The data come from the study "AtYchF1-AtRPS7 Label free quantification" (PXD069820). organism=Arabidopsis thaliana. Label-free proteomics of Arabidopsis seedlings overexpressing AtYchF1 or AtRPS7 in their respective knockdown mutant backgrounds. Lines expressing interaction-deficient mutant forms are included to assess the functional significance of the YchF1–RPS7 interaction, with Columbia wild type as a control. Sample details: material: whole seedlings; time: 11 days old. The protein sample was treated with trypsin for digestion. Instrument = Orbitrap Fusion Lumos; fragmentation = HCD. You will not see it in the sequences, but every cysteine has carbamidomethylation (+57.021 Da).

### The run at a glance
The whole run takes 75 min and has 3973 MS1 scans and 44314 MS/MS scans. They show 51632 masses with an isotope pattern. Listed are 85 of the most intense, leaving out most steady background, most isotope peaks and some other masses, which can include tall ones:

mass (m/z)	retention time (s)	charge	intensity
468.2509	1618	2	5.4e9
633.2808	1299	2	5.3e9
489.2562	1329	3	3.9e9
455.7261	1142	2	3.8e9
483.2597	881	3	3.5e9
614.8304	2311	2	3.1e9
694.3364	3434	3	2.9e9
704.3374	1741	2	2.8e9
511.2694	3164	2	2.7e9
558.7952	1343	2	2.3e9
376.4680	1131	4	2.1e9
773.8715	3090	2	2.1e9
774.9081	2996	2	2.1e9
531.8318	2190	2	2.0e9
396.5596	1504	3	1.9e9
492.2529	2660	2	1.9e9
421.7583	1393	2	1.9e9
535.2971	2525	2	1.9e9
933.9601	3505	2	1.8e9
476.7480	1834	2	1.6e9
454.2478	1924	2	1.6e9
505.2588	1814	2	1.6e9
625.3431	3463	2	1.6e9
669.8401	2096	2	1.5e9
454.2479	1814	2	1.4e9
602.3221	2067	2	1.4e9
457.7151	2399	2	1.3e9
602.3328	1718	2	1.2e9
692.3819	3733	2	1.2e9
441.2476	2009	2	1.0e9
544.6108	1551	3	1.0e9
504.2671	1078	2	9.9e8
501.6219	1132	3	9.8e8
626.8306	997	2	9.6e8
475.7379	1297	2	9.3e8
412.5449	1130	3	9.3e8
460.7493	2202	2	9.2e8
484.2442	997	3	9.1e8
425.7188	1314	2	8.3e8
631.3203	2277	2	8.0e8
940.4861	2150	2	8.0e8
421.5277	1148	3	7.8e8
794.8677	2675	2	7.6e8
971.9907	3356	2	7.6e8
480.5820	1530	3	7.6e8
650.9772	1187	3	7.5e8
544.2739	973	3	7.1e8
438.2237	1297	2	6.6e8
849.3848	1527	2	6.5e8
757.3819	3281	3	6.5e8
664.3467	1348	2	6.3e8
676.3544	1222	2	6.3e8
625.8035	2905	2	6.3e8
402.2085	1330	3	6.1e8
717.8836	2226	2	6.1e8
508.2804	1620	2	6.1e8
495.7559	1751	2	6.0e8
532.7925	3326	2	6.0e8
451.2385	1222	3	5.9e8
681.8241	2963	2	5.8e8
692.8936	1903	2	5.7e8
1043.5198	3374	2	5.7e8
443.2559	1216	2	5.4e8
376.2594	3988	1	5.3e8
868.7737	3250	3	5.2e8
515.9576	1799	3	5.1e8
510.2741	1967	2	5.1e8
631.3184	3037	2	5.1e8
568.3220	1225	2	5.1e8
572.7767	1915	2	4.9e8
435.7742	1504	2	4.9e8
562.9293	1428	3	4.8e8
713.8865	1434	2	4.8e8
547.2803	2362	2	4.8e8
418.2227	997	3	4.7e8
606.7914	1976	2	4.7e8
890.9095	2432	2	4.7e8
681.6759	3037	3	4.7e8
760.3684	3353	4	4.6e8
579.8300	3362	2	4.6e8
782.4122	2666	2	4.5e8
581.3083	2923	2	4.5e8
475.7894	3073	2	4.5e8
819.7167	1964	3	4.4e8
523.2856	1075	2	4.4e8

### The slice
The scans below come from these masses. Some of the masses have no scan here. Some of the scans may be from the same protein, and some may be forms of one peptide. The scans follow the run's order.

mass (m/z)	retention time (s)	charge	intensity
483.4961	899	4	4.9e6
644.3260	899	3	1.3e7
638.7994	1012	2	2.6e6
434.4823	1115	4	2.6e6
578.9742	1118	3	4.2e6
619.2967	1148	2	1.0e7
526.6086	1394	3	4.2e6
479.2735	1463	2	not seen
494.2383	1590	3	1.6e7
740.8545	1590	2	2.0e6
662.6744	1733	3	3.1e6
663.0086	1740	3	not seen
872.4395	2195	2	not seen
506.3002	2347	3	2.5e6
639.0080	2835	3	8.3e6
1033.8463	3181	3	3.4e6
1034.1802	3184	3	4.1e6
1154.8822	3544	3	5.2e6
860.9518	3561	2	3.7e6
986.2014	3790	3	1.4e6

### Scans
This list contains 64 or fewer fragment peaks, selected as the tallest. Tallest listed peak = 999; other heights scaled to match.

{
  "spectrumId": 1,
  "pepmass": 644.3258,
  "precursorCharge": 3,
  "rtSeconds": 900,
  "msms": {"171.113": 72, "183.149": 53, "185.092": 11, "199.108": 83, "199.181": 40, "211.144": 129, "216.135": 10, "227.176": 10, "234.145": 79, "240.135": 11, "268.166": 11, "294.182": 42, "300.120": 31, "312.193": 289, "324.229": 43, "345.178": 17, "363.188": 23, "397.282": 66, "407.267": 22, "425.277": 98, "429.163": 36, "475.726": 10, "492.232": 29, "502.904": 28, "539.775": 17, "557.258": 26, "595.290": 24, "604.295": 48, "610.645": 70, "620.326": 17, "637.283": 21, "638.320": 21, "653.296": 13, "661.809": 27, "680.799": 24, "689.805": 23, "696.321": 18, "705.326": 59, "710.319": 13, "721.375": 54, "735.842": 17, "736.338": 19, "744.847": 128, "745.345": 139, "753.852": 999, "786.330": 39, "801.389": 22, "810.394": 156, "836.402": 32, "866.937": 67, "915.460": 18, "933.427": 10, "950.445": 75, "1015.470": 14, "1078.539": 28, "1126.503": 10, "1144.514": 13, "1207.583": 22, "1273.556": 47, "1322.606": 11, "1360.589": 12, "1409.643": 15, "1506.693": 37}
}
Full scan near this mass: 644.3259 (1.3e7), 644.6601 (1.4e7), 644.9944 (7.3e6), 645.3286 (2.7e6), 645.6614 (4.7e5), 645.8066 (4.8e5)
Peptide: TPLIPSDEKNDTKEESK - 0.99
Protein: Ankyrin repeat domain-containing protein 2B (AKR2B, Q29Q26)
Fragment matches:
753.852  y13²⁺
312.193  b3
810.394  y14²⁺
745.345  y13-NH3²⁺
211.144  internal PL
744.847  y13-H2O²⁺
425.277  b4
199.108  b2
234.145  y2
950.445  y8
171.113  a2
610.645  y16³⁺
866.937  y15²⁺
397.282  a4
705.326  y12²⁺
721.375  y6
183.149  internal PL-CO
604.295  y10²⁺
324.229  internal PLI
294.182  b3-H2O
199.181  internal LI-CO
1506.693  y13
429.163  internal PSDE
836.402  y7
300.120  internal PSD
492.232  y4
1078.539  y9
661.809  y11²⁺
557.258  internal PSDEK
595.290  y10-H2O²⁺
363.188  y3
407.267  b4-H2O
1207.583  y10
801.389  y14-H2O²⁺
638.320  parent-H2O³⁺
915.460  y16²⁺
696.321  y12-H2O²⁺
620.326  y5
539.775  y9²⁺
345.178  y3-H2O
1409.643  y12
653.296  y11-NH3²⁺
185.092  internal PS
1322.606  y11
933.427  y8-NH3
475.726  y8²⁺
227.176  internal LI
216.135  y2-H2O

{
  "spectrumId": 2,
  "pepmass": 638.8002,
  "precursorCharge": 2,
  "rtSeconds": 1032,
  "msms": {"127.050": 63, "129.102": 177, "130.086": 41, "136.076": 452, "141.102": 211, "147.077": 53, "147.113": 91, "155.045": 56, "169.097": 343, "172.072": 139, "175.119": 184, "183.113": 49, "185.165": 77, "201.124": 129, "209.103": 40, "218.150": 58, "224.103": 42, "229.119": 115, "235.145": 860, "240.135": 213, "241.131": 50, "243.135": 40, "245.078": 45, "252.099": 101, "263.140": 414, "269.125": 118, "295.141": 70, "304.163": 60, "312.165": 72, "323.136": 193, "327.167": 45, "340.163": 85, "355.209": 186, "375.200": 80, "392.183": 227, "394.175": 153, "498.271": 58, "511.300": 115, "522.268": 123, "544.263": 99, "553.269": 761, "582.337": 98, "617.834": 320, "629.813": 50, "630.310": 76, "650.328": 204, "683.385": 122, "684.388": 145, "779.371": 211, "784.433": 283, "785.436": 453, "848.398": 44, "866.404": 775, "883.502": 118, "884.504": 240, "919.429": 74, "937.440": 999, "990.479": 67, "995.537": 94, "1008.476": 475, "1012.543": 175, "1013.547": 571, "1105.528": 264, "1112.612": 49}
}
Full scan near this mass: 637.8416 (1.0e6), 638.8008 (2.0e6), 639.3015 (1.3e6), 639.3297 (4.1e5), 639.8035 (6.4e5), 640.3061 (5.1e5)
Peptide: GNPAASEQFAER - 0.99
Protein: Ankyrin repeat domain-containing protein 2B (AKR2B, Q29Q26)
Fragment matches:
937.440  y8
866.404  y7
553.269  y10²⁺
1008.476  y9
169.097  internal PA
1105.528  y10
240.135  internal PAA
141.102  internal PA-CO
779.371  y6
650.328  y5
323.136  b4-NH3
175.119  y1
394.175  b5-NH3
172.072  b2
522.268  y4
269.125  b3
252.099  b3-NH3
544.263  y10-H2O²⁺
340.163  b4
375.200  y3
919.429  y8-H2O
312.165  a4
304.163  y2
155.045  b2-NH3
241.131  a3
327.167  internal PAAS
848.398  y7-H2O

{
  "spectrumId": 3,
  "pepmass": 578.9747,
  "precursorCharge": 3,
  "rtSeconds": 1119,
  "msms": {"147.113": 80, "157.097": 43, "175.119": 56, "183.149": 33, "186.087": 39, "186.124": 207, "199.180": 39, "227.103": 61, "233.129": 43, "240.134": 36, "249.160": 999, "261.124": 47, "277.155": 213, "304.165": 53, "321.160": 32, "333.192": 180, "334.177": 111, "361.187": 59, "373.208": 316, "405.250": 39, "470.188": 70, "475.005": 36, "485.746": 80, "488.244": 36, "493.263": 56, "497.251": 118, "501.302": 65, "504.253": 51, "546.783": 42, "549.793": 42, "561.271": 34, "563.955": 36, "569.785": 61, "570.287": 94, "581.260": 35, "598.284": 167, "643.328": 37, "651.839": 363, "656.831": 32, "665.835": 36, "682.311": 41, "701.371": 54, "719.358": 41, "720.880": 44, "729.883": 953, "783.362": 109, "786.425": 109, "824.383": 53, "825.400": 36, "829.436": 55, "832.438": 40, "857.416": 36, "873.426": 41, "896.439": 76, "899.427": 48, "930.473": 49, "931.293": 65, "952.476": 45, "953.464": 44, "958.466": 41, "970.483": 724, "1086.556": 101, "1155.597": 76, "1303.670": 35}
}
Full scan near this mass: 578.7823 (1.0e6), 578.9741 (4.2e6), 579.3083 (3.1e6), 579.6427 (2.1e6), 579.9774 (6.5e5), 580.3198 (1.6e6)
Peptide: YIGVFGKPENEKPEK - 0.99
Protein: SOUL heme-binding family protein (SOUL-1, F4IRX7)
Fragment matches:
249.160  a2
729.883  y13²⁺
970.483  y8
651.839  y11²⁺
373.208  y3
277.155  b2
186.124  internal GK
333.192  internal FGK
598.284  internal PENEK
334.177  b3
786.425  y14²⁺
147.113  y1
485.746  y8²⁺
1155.597  y10
470.188  internal PENE
501.302  y4
569.785  y10-NH3²⁺
227.103  internal PE
361.187  internal GVFG
701.371  y12²⁺
304.165  internal GVF
952.476  y8-H2O
720.880  y13-H2O²⁺
953.464  y8-NH3
157.097  internal GV
549.793  y9²⁺
873.426  y7
643.328  y11-NH3²⁺

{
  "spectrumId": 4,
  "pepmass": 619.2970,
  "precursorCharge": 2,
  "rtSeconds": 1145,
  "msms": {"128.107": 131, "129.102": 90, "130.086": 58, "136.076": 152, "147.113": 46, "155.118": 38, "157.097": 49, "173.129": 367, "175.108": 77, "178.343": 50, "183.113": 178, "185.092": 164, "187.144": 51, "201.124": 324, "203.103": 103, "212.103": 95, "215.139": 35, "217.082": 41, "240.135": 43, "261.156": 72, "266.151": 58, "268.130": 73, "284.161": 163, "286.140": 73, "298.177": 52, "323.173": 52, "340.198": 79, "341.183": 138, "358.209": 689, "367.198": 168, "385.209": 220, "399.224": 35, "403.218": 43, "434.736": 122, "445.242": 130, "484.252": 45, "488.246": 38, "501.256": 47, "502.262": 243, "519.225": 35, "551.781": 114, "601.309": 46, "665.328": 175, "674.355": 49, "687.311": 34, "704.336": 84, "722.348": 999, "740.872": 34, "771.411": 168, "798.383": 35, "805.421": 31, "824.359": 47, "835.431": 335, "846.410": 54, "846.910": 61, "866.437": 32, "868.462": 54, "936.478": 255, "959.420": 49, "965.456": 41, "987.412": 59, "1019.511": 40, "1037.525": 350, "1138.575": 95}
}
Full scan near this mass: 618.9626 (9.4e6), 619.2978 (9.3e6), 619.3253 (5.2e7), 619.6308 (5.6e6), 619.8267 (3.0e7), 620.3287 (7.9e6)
Peptide: unknown
Part of the spectrum fits: VTTTIGYGSPNK [z=2] - y1 147.113, b2 201.124, y2 261.156, y3 358.209, b4 403.218, y4 445.242, y5 502.262, y6 665.328, y7 722.348, y8 835.431, y9 936.478, y10 1037.525, y11 1138.575

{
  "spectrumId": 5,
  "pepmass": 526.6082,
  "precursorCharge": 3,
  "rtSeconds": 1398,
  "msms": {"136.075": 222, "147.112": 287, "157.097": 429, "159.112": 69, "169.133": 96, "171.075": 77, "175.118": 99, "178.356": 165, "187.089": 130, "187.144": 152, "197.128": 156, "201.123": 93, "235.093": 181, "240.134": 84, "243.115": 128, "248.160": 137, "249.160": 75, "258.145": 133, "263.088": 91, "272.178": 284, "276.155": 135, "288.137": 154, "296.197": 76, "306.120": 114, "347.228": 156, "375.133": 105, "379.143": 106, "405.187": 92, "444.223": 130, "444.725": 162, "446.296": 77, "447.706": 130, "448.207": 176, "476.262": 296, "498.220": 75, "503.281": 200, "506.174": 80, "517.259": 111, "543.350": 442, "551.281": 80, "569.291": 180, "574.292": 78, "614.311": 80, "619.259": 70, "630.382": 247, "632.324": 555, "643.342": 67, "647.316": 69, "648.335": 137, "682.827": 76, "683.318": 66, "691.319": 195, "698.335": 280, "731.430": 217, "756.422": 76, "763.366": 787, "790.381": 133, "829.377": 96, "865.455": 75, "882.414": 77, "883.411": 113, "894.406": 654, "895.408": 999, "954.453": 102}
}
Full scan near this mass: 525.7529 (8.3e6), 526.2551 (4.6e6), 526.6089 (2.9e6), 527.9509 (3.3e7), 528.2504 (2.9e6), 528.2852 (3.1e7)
Peptide: ESEKIEMTSPVVTK - 0.99
Protein: SOUL heme-binding family protein (SOUL-1, F4IRX7)
Fragment matches:
543.350  y5
147.112  y1
272.178  y5²⁺
698.335  b6-H2O
630.382  y6
731.430  y7
569.291  b5-H2O
347.228  y3
248.160  y2
829.377  b7-H2O
446.296  y4
296.197  internal PVV

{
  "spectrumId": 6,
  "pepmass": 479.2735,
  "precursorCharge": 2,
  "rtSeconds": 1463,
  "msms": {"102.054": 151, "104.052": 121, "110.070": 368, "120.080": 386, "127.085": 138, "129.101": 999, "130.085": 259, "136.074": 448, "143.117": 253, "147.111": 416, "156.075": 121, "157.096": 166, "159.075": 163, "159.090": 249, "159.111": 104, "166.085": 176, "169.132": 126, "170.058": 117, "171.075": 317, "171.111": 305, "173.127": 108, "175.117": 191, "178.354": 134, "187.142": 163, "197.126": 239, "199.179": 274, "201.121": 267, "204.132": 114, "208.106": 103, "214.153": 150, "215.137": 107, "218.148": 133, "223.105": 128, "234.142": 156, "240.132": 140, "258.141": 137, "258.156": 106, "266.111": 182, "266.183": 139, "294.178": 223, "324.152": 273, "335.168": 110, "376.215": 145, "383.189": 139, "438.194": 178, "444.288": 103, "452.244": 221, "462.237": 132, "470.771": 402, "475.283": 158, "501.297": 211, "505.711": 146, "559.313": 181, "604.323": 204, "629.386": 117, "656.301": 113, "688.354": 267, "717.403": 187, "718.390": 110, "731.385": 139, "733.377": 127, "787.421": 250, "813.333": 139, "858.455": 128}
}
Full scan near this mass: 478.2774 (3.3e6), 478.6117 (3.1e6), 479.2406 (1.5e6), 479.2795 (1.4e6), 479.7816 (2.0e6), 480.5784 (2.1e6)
Peptide: VAVEDGLVR - 0.90
Protein: Protein MANNAN SYNTHESIS-RELATED 2 (MSR2, Q0WPA5)
Fragment matches:
171.111  b2
688.354  y6
143.117  a2
787.421  y7
175.117  y1
559.313  y5
102.054  imm E
858.455  y8
444.288  y4
Likely interfering peptide: QLLEVAASK [z=2] - y1 147.111, y2 234.142, y4 376.215, y5 475.283, y6 604.323, y7 717.403

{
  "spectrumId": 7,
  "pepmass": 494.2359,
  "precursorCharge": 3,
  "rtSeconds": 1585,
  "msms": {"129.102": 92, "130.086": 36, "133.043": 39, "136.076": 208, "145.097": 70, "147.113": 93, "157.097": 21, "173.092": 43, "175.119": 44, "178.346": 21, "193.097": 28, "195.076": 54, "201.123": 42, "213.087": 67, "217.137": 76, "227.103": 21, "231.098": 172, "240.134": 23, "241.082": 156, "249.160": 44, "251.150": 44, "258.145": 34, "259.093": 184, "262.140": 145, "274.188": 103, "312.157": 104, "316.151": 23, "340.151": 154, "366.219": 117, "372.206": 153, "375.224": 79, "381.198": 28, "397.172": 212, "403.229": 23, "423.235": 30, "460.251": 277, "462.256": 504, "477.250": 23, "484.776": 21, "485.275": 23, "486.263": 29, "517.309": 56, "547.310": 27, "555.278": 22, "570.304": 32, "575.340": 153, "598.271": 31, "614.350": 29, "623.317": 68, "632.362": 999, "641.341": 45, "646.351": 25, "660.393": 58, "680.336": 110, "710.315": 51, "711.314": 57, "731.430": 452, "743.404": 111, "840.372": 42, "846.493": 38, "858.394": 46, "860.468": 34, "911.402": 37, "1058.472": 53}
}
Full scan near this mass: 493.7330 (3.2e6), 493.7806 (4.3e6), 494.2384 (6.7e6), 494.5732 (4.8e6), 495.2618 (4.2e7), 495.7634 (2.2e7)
Peptide: TALHFACGYGEVR - 0.90
Protein: Ankyrin repeat domain-containing protein 2B (AKR2B, Q29Q26)
Fragment matches:
460.251  y4
136.076  imm Y
680.336  y6
274.188  y2
145.097  a2
623.317  y5
1058.472  y9
858.394  b8
641.341  b6
175.119  y1
173.092  b2
840.372  y7
133.043  imm C(cam)
911.402  y8
570.304  b5
598.271  y10²⁺
423.235  b4
403.229  y3

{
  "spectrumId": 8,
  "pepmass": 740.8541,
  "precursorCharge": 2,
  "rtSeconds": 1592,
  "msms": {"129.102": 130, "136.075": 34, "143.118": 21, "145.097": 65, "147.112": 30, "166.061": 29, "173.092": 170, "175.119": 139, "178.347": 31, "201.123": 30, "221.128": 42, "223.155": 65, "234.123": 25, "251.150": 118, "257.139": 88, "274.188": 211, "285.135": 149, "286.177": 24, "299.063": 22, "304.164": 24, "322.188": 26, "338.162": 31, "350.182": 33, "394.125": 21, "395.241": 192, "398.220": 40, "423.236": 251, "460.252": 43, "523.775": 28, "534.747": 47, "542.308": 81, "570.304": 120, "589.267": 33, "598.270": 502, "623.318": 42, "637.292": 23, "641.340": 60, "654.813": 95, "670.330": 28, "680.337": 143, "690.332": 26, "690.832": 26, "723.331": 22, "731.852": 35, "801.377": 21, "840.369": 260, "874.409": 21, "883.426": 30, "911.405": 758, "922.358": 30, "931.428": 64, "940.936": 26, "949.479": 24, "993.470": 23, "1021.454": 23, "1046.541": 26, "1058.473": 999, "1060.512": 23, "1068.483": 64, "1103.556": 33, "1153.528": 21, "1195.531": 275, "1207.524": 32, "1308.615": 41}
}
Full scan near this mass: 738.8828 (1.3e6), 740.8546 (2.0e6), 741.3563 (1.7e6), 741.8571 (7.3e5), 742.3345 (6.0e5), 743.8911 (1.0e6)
The same neutral mass as scan 7, at another charge and at about the same time. Shared peaks include scan 7's y2, y4, y5, y6, y7, y8, y9 and y10²⁺.
Peptide: TALHFACGYGEVR - 0.99
Protein: Ankyrin repeat domain-containing protein 2B (AKR2B, Q29Q26)
Fragment matches:
1058.473  y9
911.405  y8
598.270  y10²⁺
1195.531  y10
840.369  y7
423.236  b4
274.188  y2
395.241  a4
173.092  b2
285.135  internal HF
680.337  y6
175.119  y1
570.304  b5
251.150  internal LH
654.813  y11²⁺
257.139  internal HF-CO
542.308  a5
223.155  internal LH-CO
145.097  a2
641.340  b6
460.252  y4
623.318  y5
1308.615  y11
398.220  internal LHF
731.852  parent-H2O²⁺
136.075  imm Y
589.267  y10-H2O²⁺
1207.524  b11
322.188  internal ALH
690.832  y12²⁺+i
690.332  y12²⁺
286.177  b3
1021.454  b9
801.377  b7

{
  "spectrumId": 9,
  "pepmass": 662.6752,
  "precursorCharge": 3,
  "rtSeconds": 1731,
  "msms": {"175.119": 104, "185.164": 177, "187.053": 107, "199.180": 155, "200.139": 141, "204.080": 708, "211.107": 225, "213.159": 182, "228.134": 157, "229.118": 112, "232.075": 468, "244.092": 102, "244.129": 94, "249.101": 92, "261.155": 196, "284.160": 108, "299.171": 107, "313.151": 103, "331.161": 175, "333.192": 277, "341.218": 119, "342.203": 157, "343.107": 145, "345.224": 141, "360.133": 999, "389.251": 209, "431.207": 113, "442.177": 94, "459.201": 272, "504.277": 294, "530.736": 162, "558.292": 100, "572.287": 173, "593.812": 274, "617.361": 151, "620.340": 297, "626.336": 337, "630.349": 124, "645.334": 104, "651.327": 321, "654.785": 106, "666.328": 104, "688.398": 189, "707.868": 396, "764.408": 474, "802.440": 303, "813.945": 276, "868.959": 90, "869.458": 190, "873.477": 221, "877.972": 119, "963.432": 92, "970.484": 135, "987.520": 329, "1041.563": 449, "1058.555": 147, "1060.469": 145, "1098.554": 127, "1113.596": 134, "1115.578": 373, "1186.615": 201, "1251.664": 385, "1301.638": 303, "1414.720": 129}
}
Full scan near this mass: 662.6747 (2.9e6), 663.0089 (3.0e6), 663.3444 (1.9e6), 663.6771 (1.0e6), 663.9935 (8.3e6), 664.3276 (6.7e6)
Peptide: CAQVLLDAGANANAIDKNK - 0.99
Protein: Ankyrin repeat domain-containing protein 2B (AKR2B, Q29Q26)
Fragment matches:
360.133  b3
204.080  a2
764.408  y15²⁺
232.075  b2
707.868  y14²⁺
1115.578  y11
987.520  y9
651.327  y13²⁺
1301.638  y13
802.440  y7
504.277  y4
813.945  y16²⁺
593.812  y12²⁺
459.201  b4
873.477  y8
389.251  y3
1186.615  y12
261.155  y2
869.458  y17-NH3²⁺
688.398  y6
213.159  internal VL
185.164  internal VL-CO
572.287  b5
342.203  internal LLD
228.134  internal QV
617.361  y5
1058.555  y10
343.107  b3-NH3
200.139  internal QV-CO
1414.720  y14
1098.554  y11-NH3
341.218  internal QVL
877.972  y17²⁺
431.207  a4
229.118  internal LD
299.171  internal AQV
244.092  internal DAG
558.292  y11²⁺
244.129  y2-NH3
442.177  b4-NH3
868.959  y17-H2O²⁺

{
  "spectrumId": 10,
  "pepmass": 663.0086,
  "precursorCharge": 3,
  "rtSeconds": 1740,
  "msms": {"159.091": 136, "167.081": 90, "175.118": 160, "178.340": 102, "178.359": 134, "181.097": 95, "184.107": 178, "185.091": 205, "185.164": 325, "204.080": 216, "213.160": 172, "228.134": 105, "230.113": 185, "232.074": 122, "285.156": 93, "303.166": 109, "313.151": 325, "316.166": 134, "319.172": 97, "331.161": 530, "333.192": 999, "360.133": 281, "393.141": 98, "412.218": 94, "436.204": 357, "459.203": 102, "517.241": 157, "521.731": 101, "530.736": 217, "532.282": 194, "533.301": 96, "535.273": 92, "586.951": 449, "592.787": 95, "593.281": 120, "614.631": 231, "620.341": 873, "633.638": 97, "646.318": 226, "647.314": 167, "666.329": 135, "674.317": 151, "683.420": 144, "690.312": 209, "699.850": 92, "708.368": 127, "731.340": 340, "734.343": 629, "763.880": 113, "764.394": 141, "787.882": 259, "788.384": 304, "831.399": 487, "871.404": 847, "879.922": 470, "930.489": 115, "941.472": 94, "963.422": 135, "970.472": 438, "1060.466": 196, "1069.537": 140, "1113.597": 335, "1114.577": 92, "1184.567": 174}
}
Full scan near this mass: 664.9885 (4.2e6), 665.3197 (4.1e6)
Peptide: unknown

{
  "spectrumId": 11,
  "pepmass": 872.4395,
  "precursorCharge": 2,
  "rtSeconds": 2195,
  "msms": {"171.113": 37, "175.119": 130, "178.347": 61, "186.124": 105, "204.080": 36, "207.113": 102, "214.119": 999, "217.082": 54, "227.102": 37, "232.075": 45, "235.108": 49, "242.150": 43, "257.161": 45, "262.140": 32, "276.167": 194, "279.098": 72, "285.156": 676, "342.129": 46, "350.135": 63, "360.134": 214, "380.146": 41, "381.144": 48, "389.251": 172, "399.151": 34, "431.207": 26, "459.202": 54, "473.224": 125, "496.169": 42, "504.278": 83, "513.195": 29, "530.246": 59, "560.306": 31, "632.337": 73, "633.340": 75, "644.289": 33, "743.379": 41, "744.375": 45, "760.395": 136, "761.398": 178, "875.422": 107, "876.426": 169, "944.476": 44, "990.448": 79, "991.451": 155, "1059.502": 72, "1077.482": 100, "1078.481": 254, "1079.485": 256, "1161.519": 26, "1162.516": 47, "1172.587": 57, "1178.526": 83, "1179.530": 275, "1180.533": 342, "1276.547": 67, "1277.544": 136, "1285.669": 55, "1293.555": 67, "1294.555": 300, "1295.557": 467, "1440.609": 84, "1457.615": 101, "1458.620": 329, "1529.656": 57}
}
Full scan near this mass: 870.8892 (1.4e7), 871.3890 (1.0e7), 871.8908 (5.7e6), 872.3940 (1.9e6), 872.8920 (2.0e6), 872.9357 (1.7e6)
Compared with scan 9, the neutral mass is about 242.14 Da lighter. The peaks in common include scan 9's b2, b3 and b4. Shifted by that mass: scan 9's y4 to 262.140 (y2 here), y7 to 560.306 (y5 here), y12 to 944.476 (y10 here), y13 to 1059.502 (y11 here), y14 to 1172.587 (y12 here).
Peptide: CAQVLLDAGANANAIDK - 0.90
Protein: Ankyrin repeat domain-containing protein 2B (AKR2B, Q29Q26)
Fragment matches:
360.134  b3
1059.502  y11
1172.587  y12
1285.669  y13
459.202  b4
342.129  b3-H2O
232.075  b2
944.476  y10
204.080  a2
262.140  y2
560.306  y5
431.207  a4

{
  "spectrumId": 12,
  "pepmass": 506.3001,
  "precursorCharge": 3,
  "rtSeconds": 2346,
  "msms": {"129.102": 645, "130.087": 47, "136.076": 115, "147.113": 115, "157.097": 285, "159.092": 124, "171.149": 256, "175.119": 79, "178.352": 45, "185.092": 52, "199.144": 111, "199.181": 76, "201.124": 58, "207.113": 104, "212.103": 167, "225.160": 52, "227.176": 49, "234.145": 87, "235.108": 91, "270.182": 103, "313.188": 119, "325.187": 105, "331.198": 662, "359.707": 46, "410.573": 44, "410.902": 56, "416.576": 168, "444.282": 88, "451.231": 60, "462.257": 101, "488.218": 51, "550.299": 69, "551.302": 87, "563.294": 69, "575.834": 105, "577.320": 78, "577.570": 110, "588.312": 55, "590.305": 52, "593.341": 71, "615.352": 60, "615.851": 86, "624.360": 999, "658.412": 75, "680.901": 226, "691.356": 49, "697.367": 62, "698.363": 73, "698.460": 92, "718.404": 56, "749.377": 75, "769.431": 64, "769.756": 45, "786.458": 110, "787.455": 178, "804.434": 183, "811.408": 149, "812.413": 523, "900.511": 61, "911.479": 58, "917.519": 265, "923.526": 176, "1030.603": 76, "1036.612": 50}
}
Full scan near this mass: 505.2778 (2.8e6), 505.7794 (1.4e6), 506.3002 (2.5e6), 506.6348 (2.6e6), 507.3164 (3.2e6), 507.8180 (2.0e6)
Peptide: GVLPNIHQTLLPSK - 0.99
Protein: Probable histone H2AXa (At1g08880, O04848) (or a close relative)
Fragment matches:
624.360  y11²⁺
331.198  y3
129.102  a2
157.097  b2
680.901  y12²⁺
923.526  y8
416.576  y11³⁺
212.103  internal PN
313.188  y3-H2O
147.113  y1
325.187  internal LPN
575.834  y10²⁺
270.182  b3
444.282  y4
234.145  y2
615.851  y11-NH3²⁺
199.181  internal LL-CO
658.412  y6
615.352  y11-H2O²⁺
185.092  internal PS
590.305  internal PNIHQ
1036.612  y9
691.356  internal PNIHQT
227.176  internal LL
130.087  y1-NH3

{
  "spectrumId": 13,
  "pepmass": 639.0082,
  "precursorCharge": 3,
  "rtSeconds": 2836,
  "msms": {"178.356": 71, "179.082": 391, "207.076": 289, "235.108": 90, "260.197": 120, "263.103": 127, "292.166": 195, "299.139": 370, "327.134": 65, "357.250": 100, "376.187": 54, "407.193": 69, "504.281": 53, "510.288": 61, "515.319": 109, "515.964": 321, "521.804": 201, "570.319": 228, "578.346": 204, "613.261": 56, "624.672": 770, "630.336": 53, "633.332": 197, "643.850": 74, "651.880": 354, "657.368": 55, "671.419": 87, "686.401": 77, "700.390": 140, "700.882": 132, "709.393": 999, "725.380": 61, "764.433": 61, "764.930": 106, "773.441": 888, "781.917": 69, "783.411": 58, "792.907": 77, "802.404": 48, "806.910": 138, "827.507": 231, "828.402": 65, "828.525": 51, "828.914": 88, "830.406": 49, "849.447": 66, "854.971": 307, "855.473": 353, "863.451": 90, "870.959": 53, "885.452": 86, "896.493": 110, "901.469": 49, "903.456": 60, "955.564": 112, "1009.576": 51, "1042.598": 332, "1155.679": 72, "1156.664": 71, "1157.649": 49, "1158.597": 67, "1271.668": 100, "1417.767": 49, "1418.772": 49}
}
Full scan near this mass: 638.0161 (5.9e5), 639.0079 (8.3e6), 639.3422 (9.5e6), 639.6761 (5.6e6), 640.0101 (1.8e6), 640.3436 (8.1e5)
Peptide: YYREFLSEGVRPSAIK - 0.45; YYREFLSEGVRPSALK - 0.45
I/L variants: identical fragment masses.
Protein: Beta-glucosidase 24 (BGLU24, Q9LKR7)
Fragment matches (top candidate):
299.139  a2
827.507  y8
570.319  y11-NH3²⁺
633.332  parent-NH3³⁺
260.197  y2
515.319  y5
671.419  y6
643.850  y12-NH3²⁺
1156.664  y11
828.402  b14²⁺
327.134  b2

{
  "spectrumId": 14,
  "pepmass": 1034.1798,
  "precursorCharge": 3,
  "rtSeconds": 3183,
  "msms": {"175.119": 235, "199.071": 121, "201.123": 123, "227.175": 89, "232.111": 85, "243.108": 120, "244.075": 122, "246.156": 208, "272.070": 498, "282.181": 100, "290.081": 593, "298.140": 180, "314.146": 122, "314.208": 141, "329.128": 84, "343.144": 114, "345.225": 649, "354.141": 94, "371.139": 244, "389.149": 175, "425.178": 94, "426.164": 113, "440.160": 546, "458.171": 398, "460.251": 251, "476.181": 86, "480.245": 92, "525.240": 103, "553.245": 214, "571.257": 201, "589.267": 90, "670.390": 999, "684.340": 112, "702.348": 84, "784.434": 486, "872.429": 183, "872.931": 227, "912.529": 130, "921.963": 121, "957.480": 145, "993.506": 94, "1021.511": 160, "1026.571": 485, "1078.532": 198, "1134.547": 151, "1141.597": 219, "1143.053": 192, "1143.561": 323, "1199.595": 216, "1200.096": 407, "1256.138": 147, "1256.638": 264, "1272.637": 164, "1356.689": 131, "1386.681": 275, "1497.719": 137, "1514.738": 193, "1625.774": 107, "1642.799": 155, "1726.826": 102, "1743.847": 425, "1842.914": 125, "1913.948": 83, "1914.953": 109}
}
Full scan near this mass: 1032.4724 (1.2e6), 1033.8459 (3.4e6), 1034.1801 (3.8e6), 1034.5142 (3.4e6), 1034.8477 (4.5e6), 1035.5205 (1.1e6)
Peptide: ECVSLLLENGAAVTQQNMDNKNPIDVAR selected as M+1 - 0.99
Protein: Ankyrin repeat domain-containing protein 2B (AKR2B, Q29Q26)
Fragment matches:
670.390  y6
345.225  y3
290.081  b2
272.070  b2-H2O
784.434  y7
1026.571  y9
1743.847  y15
1200.096  y22²⁺+i
458.171  b4-H2O
1143.561  y21²⁺+i
1386.681  y12
1256.638  y23²⁺+i
460.251  y4
371.139  b3-H2O
175.119  y1
872.931  y15²⁺+i
1141.597  y10
1199.595  y22²⁺
246.156  y2
571.257  b5-H2O
1078.532  y20²⁺
1514.738  y13
1143.053  y21²⁺
872.429  y15²⁺
389.149  b3
1272.637  y11
1021.511  y19²⁺
1642.799  y14
1134.547  y21-NH3²⁺
1256.138  y23²⁺
957.480  y17²⁺
314.208  internal SLL
1497.719  y13-NH3
1356.689  b13
912.529  y8
1842.914  y16
201.123  internal SL
314.146  internal NGAA
921.963  y16²⁺
243.108  internal QN
684.340  b6-H2O
1914.953  y17+i
1625.774  y14-NH3
1726.826  y15-NH3
589.267  b5
227.175  internal LL
476.181  b4
702.348  b6
1913.948  y17

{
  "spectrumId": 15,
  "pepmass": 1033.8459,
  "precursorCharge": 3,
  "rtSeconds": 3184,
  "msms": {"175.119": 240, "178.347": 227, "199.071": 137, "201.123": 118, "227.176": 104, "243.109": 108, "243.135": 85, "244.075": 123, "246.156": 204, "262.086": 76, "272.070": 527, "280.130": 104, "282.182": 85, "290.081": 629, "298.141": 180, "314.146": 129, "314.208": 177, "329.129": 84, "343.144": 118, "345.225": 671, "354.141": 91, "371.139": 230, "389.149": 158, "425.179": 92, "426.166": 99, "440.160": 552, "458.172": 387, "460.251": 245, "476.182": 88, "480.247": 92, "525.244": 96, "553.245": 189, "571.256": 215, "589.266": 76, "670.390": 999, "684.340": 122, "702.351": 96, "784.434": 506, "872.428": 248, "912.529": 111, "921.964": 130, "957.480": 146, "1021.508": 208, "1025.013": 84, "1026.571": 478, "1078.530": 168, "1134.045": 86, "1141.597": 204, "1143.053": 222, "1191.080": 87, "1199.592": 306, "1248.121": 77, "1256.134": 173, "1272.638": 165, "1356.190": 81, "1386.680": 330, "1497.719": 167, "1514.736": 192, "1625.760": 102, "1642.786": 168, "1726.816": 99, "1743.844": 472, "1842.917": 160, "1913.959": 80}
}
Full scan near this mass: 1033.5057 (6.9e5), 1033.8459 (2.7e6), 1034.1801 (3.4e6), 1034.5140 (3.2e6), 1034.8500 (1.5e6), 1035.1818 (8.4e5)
Peptide: ECVSLLLENGAAVTQQNMDNKNPIDVAR - 0.99
Protein: Ankyrin repeat domain-containing protein 2B (AKR2B, Q29Q26)
Fragment matches:
670.390  y6
345.225  y3
290.081  b2
272.070  b2-H2O
784.434  y7
1026.571  y9
1743.844  y15
458.172  b4-H2O
1386.680  y12
1199.592  y22²⁺
872.428  y15²⁺
460.251  y4
175.119  y1
371.139  b3-H2O
1143.053  y21²⁺
571.256  b5-H2O
1021.508  y19²⁺
1141.597  y10
246.156  y2
1514.736  y13
314.208  internal SLL
1256.134  y23²⁺
1078.530  y20²⁺
1642.786  y14
1497.719  y13-NH3
1272.638  y11
1842.917  y16
389.149  b3
957.480  y17²⁺
921.964  y16²⁺
314.146  internal NGAA
684.340  b6-H2O
201.123  internal SL
912.529  y8
243.109  internal QN
227.176  internal LL
1625.760  y14-NH3
1726.816  y15-NH3
702.351  b6
476.182  b4
1191.080  y22-NH3²⁺
1134.045  y21-H2O²⁺
243.135  internal LE
1356.190  y25²⁺
1913.959  y17
262.086  a2
589.266  b5

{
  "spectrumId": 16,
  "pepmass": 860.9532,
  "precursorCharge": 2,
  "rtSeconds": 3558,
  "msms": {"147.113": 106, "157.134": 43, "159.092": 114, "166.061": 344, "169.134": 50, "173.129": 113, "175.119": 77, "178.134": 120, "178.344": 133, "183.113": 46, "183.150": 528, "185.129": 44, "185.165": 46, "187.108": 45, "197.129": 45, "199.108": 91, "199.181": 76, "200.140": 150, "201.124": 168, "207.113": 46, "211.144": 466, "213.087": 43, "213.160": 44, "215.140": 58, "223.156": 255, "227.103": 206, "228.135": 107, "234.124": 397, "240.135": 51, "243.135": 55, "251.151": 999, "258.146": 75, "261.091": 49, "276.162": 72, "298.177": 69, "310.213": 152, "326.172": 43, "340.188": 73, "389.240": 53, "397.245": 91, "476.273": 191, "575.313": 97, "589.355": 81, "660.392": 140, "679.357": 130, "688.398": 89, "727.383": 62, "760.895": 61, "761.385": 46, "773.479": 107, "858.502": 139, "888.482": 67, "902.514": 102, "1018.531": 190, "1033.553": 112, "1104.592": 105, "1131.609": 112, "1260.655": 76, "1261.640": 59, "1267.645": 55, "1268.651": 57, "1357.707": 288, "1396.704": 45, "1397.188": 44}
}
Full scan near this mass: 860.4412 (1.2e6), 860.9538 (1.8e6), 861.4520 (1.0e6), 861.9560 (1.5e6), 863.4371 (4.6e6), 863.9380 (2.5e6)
Peptide: SLYPELCGILGLETR - 0.99
Protein: Enoyl-CoA delta isomerase 2, peroxisomal (ECI2, O23299)
Fragment matches:
1357.707  y12
1018.531  y9
201.124  b2
858.502  y8
679.357  y12²⁺
173.129  a2
1131.609  y10
575.313  y5
688.398  y6
175.119  y1
1260.655  y11
340.188  internal PEL
276.162  y2
760.895  y13²⁺
183.113  b2-H2O

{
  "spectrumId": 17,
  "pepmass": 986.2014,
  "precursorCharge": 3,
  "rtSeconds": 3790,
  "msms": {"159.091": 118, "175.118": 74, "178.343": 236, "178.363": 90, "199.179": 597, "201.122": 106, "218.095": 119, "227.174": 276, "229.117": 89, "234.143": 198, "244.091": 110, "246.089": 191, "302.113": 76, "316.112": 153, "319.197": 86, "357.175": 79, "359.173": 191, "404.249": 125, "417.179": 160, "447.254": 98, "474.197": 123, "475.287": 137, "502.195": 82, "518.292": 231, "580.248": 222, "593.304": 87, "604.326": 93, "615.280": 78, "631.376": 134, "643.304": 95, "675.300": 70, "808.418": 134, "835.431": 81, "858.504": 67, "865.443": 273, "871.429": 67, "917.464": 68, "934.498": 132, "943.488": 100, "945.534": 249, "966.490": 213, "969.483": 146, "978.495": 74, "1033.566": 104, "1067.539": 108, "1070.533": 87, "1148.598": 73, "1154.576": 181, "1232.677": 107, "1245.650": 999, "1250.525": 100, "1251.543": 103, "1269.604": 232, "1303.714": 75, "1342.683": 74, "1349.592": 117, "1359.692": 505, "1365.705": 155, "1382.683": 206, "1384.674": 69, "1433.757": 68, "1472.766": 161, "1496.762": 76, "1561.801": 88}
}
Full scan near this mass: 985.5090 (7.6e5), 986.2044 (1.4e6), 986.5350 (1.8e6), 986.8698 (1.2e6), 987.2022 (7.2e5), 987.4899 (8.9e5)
Peptide: IISAQDQLVEVAKEEASSISNIIAQATK - 0.90
Protein: AP-1 complex subunit sigma-1 (AAP19-1, Q8LEZ8)
Fragment matches:
199.179  a2
227.174  b2
945.534  y9
518.292  y5
1365.705  y26²⁺
631.376  y6
1232.677  y12
447.254  y4
1561.801  y15
319.197  y3
357.175  internal DQL
1303.714  y13
858.504  y8

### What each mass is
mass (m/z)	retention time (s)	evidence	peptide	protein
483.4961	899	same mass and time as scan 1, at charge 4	TPLIPSDEKNDTKEESK	AKR2B
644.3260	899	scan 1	TPLIPSDEKNDTKEESK	AKR2B
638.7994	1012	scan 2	GNPAASEQFAER	AKR2B
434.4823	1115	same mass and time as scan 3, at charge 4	YIGVFGKPENEKPEK	SOUL-1
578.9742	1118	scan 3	YIGVFGKPENEKPEK	SOUL-1
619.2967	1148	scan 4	unassigned	-
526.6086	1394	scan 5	ESEKIEMTSPVVTK	SOUL-1
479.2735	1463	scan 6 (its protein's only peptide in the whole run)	VAVEDGLVR	MSR2 (rests on one peptide)
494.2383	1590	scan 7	TALHFACGYGEVR	AKR2B
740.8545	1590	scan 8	TALHFACGYGEVR	AKR2B
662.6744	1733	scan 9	CAQVLLDAGANANAIDKNK	AKR2B
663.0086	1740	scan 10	unassigned	-
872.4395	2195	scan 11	CAQVLLDAGANANAIDK	AKR2B
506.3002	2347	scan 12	GVLPNIHQTLLPSK	At1g08880 (or a close relative)
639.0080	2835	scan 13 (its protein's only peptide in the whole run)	YYREFLSEGVRPSAIK (I or L uncertain)	BGLU24 (rests on one peptide)
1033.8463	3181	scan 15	ECVSLLLENGAAVTQQNMDNKNPIDVAR	AKR2B
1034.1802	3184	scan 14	ECVSLLLENGAAVTQQNMDNKNPIDVAR selected as M+1	AKR2B
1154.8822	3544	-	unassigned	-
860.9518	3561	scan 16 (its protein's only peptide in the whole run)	SLYPELCGILGLETR	ECI2 (rests on one peptide)
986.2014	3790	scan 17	IISAQDQLVEVAKEEASSISNIIAQATK	AAP19-1

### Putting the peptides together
- Scans 1, 2, 7, 8, 9, 11, 14 and 15: 6 peptides of Ankyrin repeat domain-containing protein 2B (AKR2B, Q29Q26). These scans cover residues 8-24, 144-155, 255-286 and 300-327 of its 344 residues.
- Scans 3 and 5: 2 peptides of SOUL heme-binding family protein (SOUL-1, F4IRX7). These scans cover residues 89-103 and 128-141 of its 246 residues.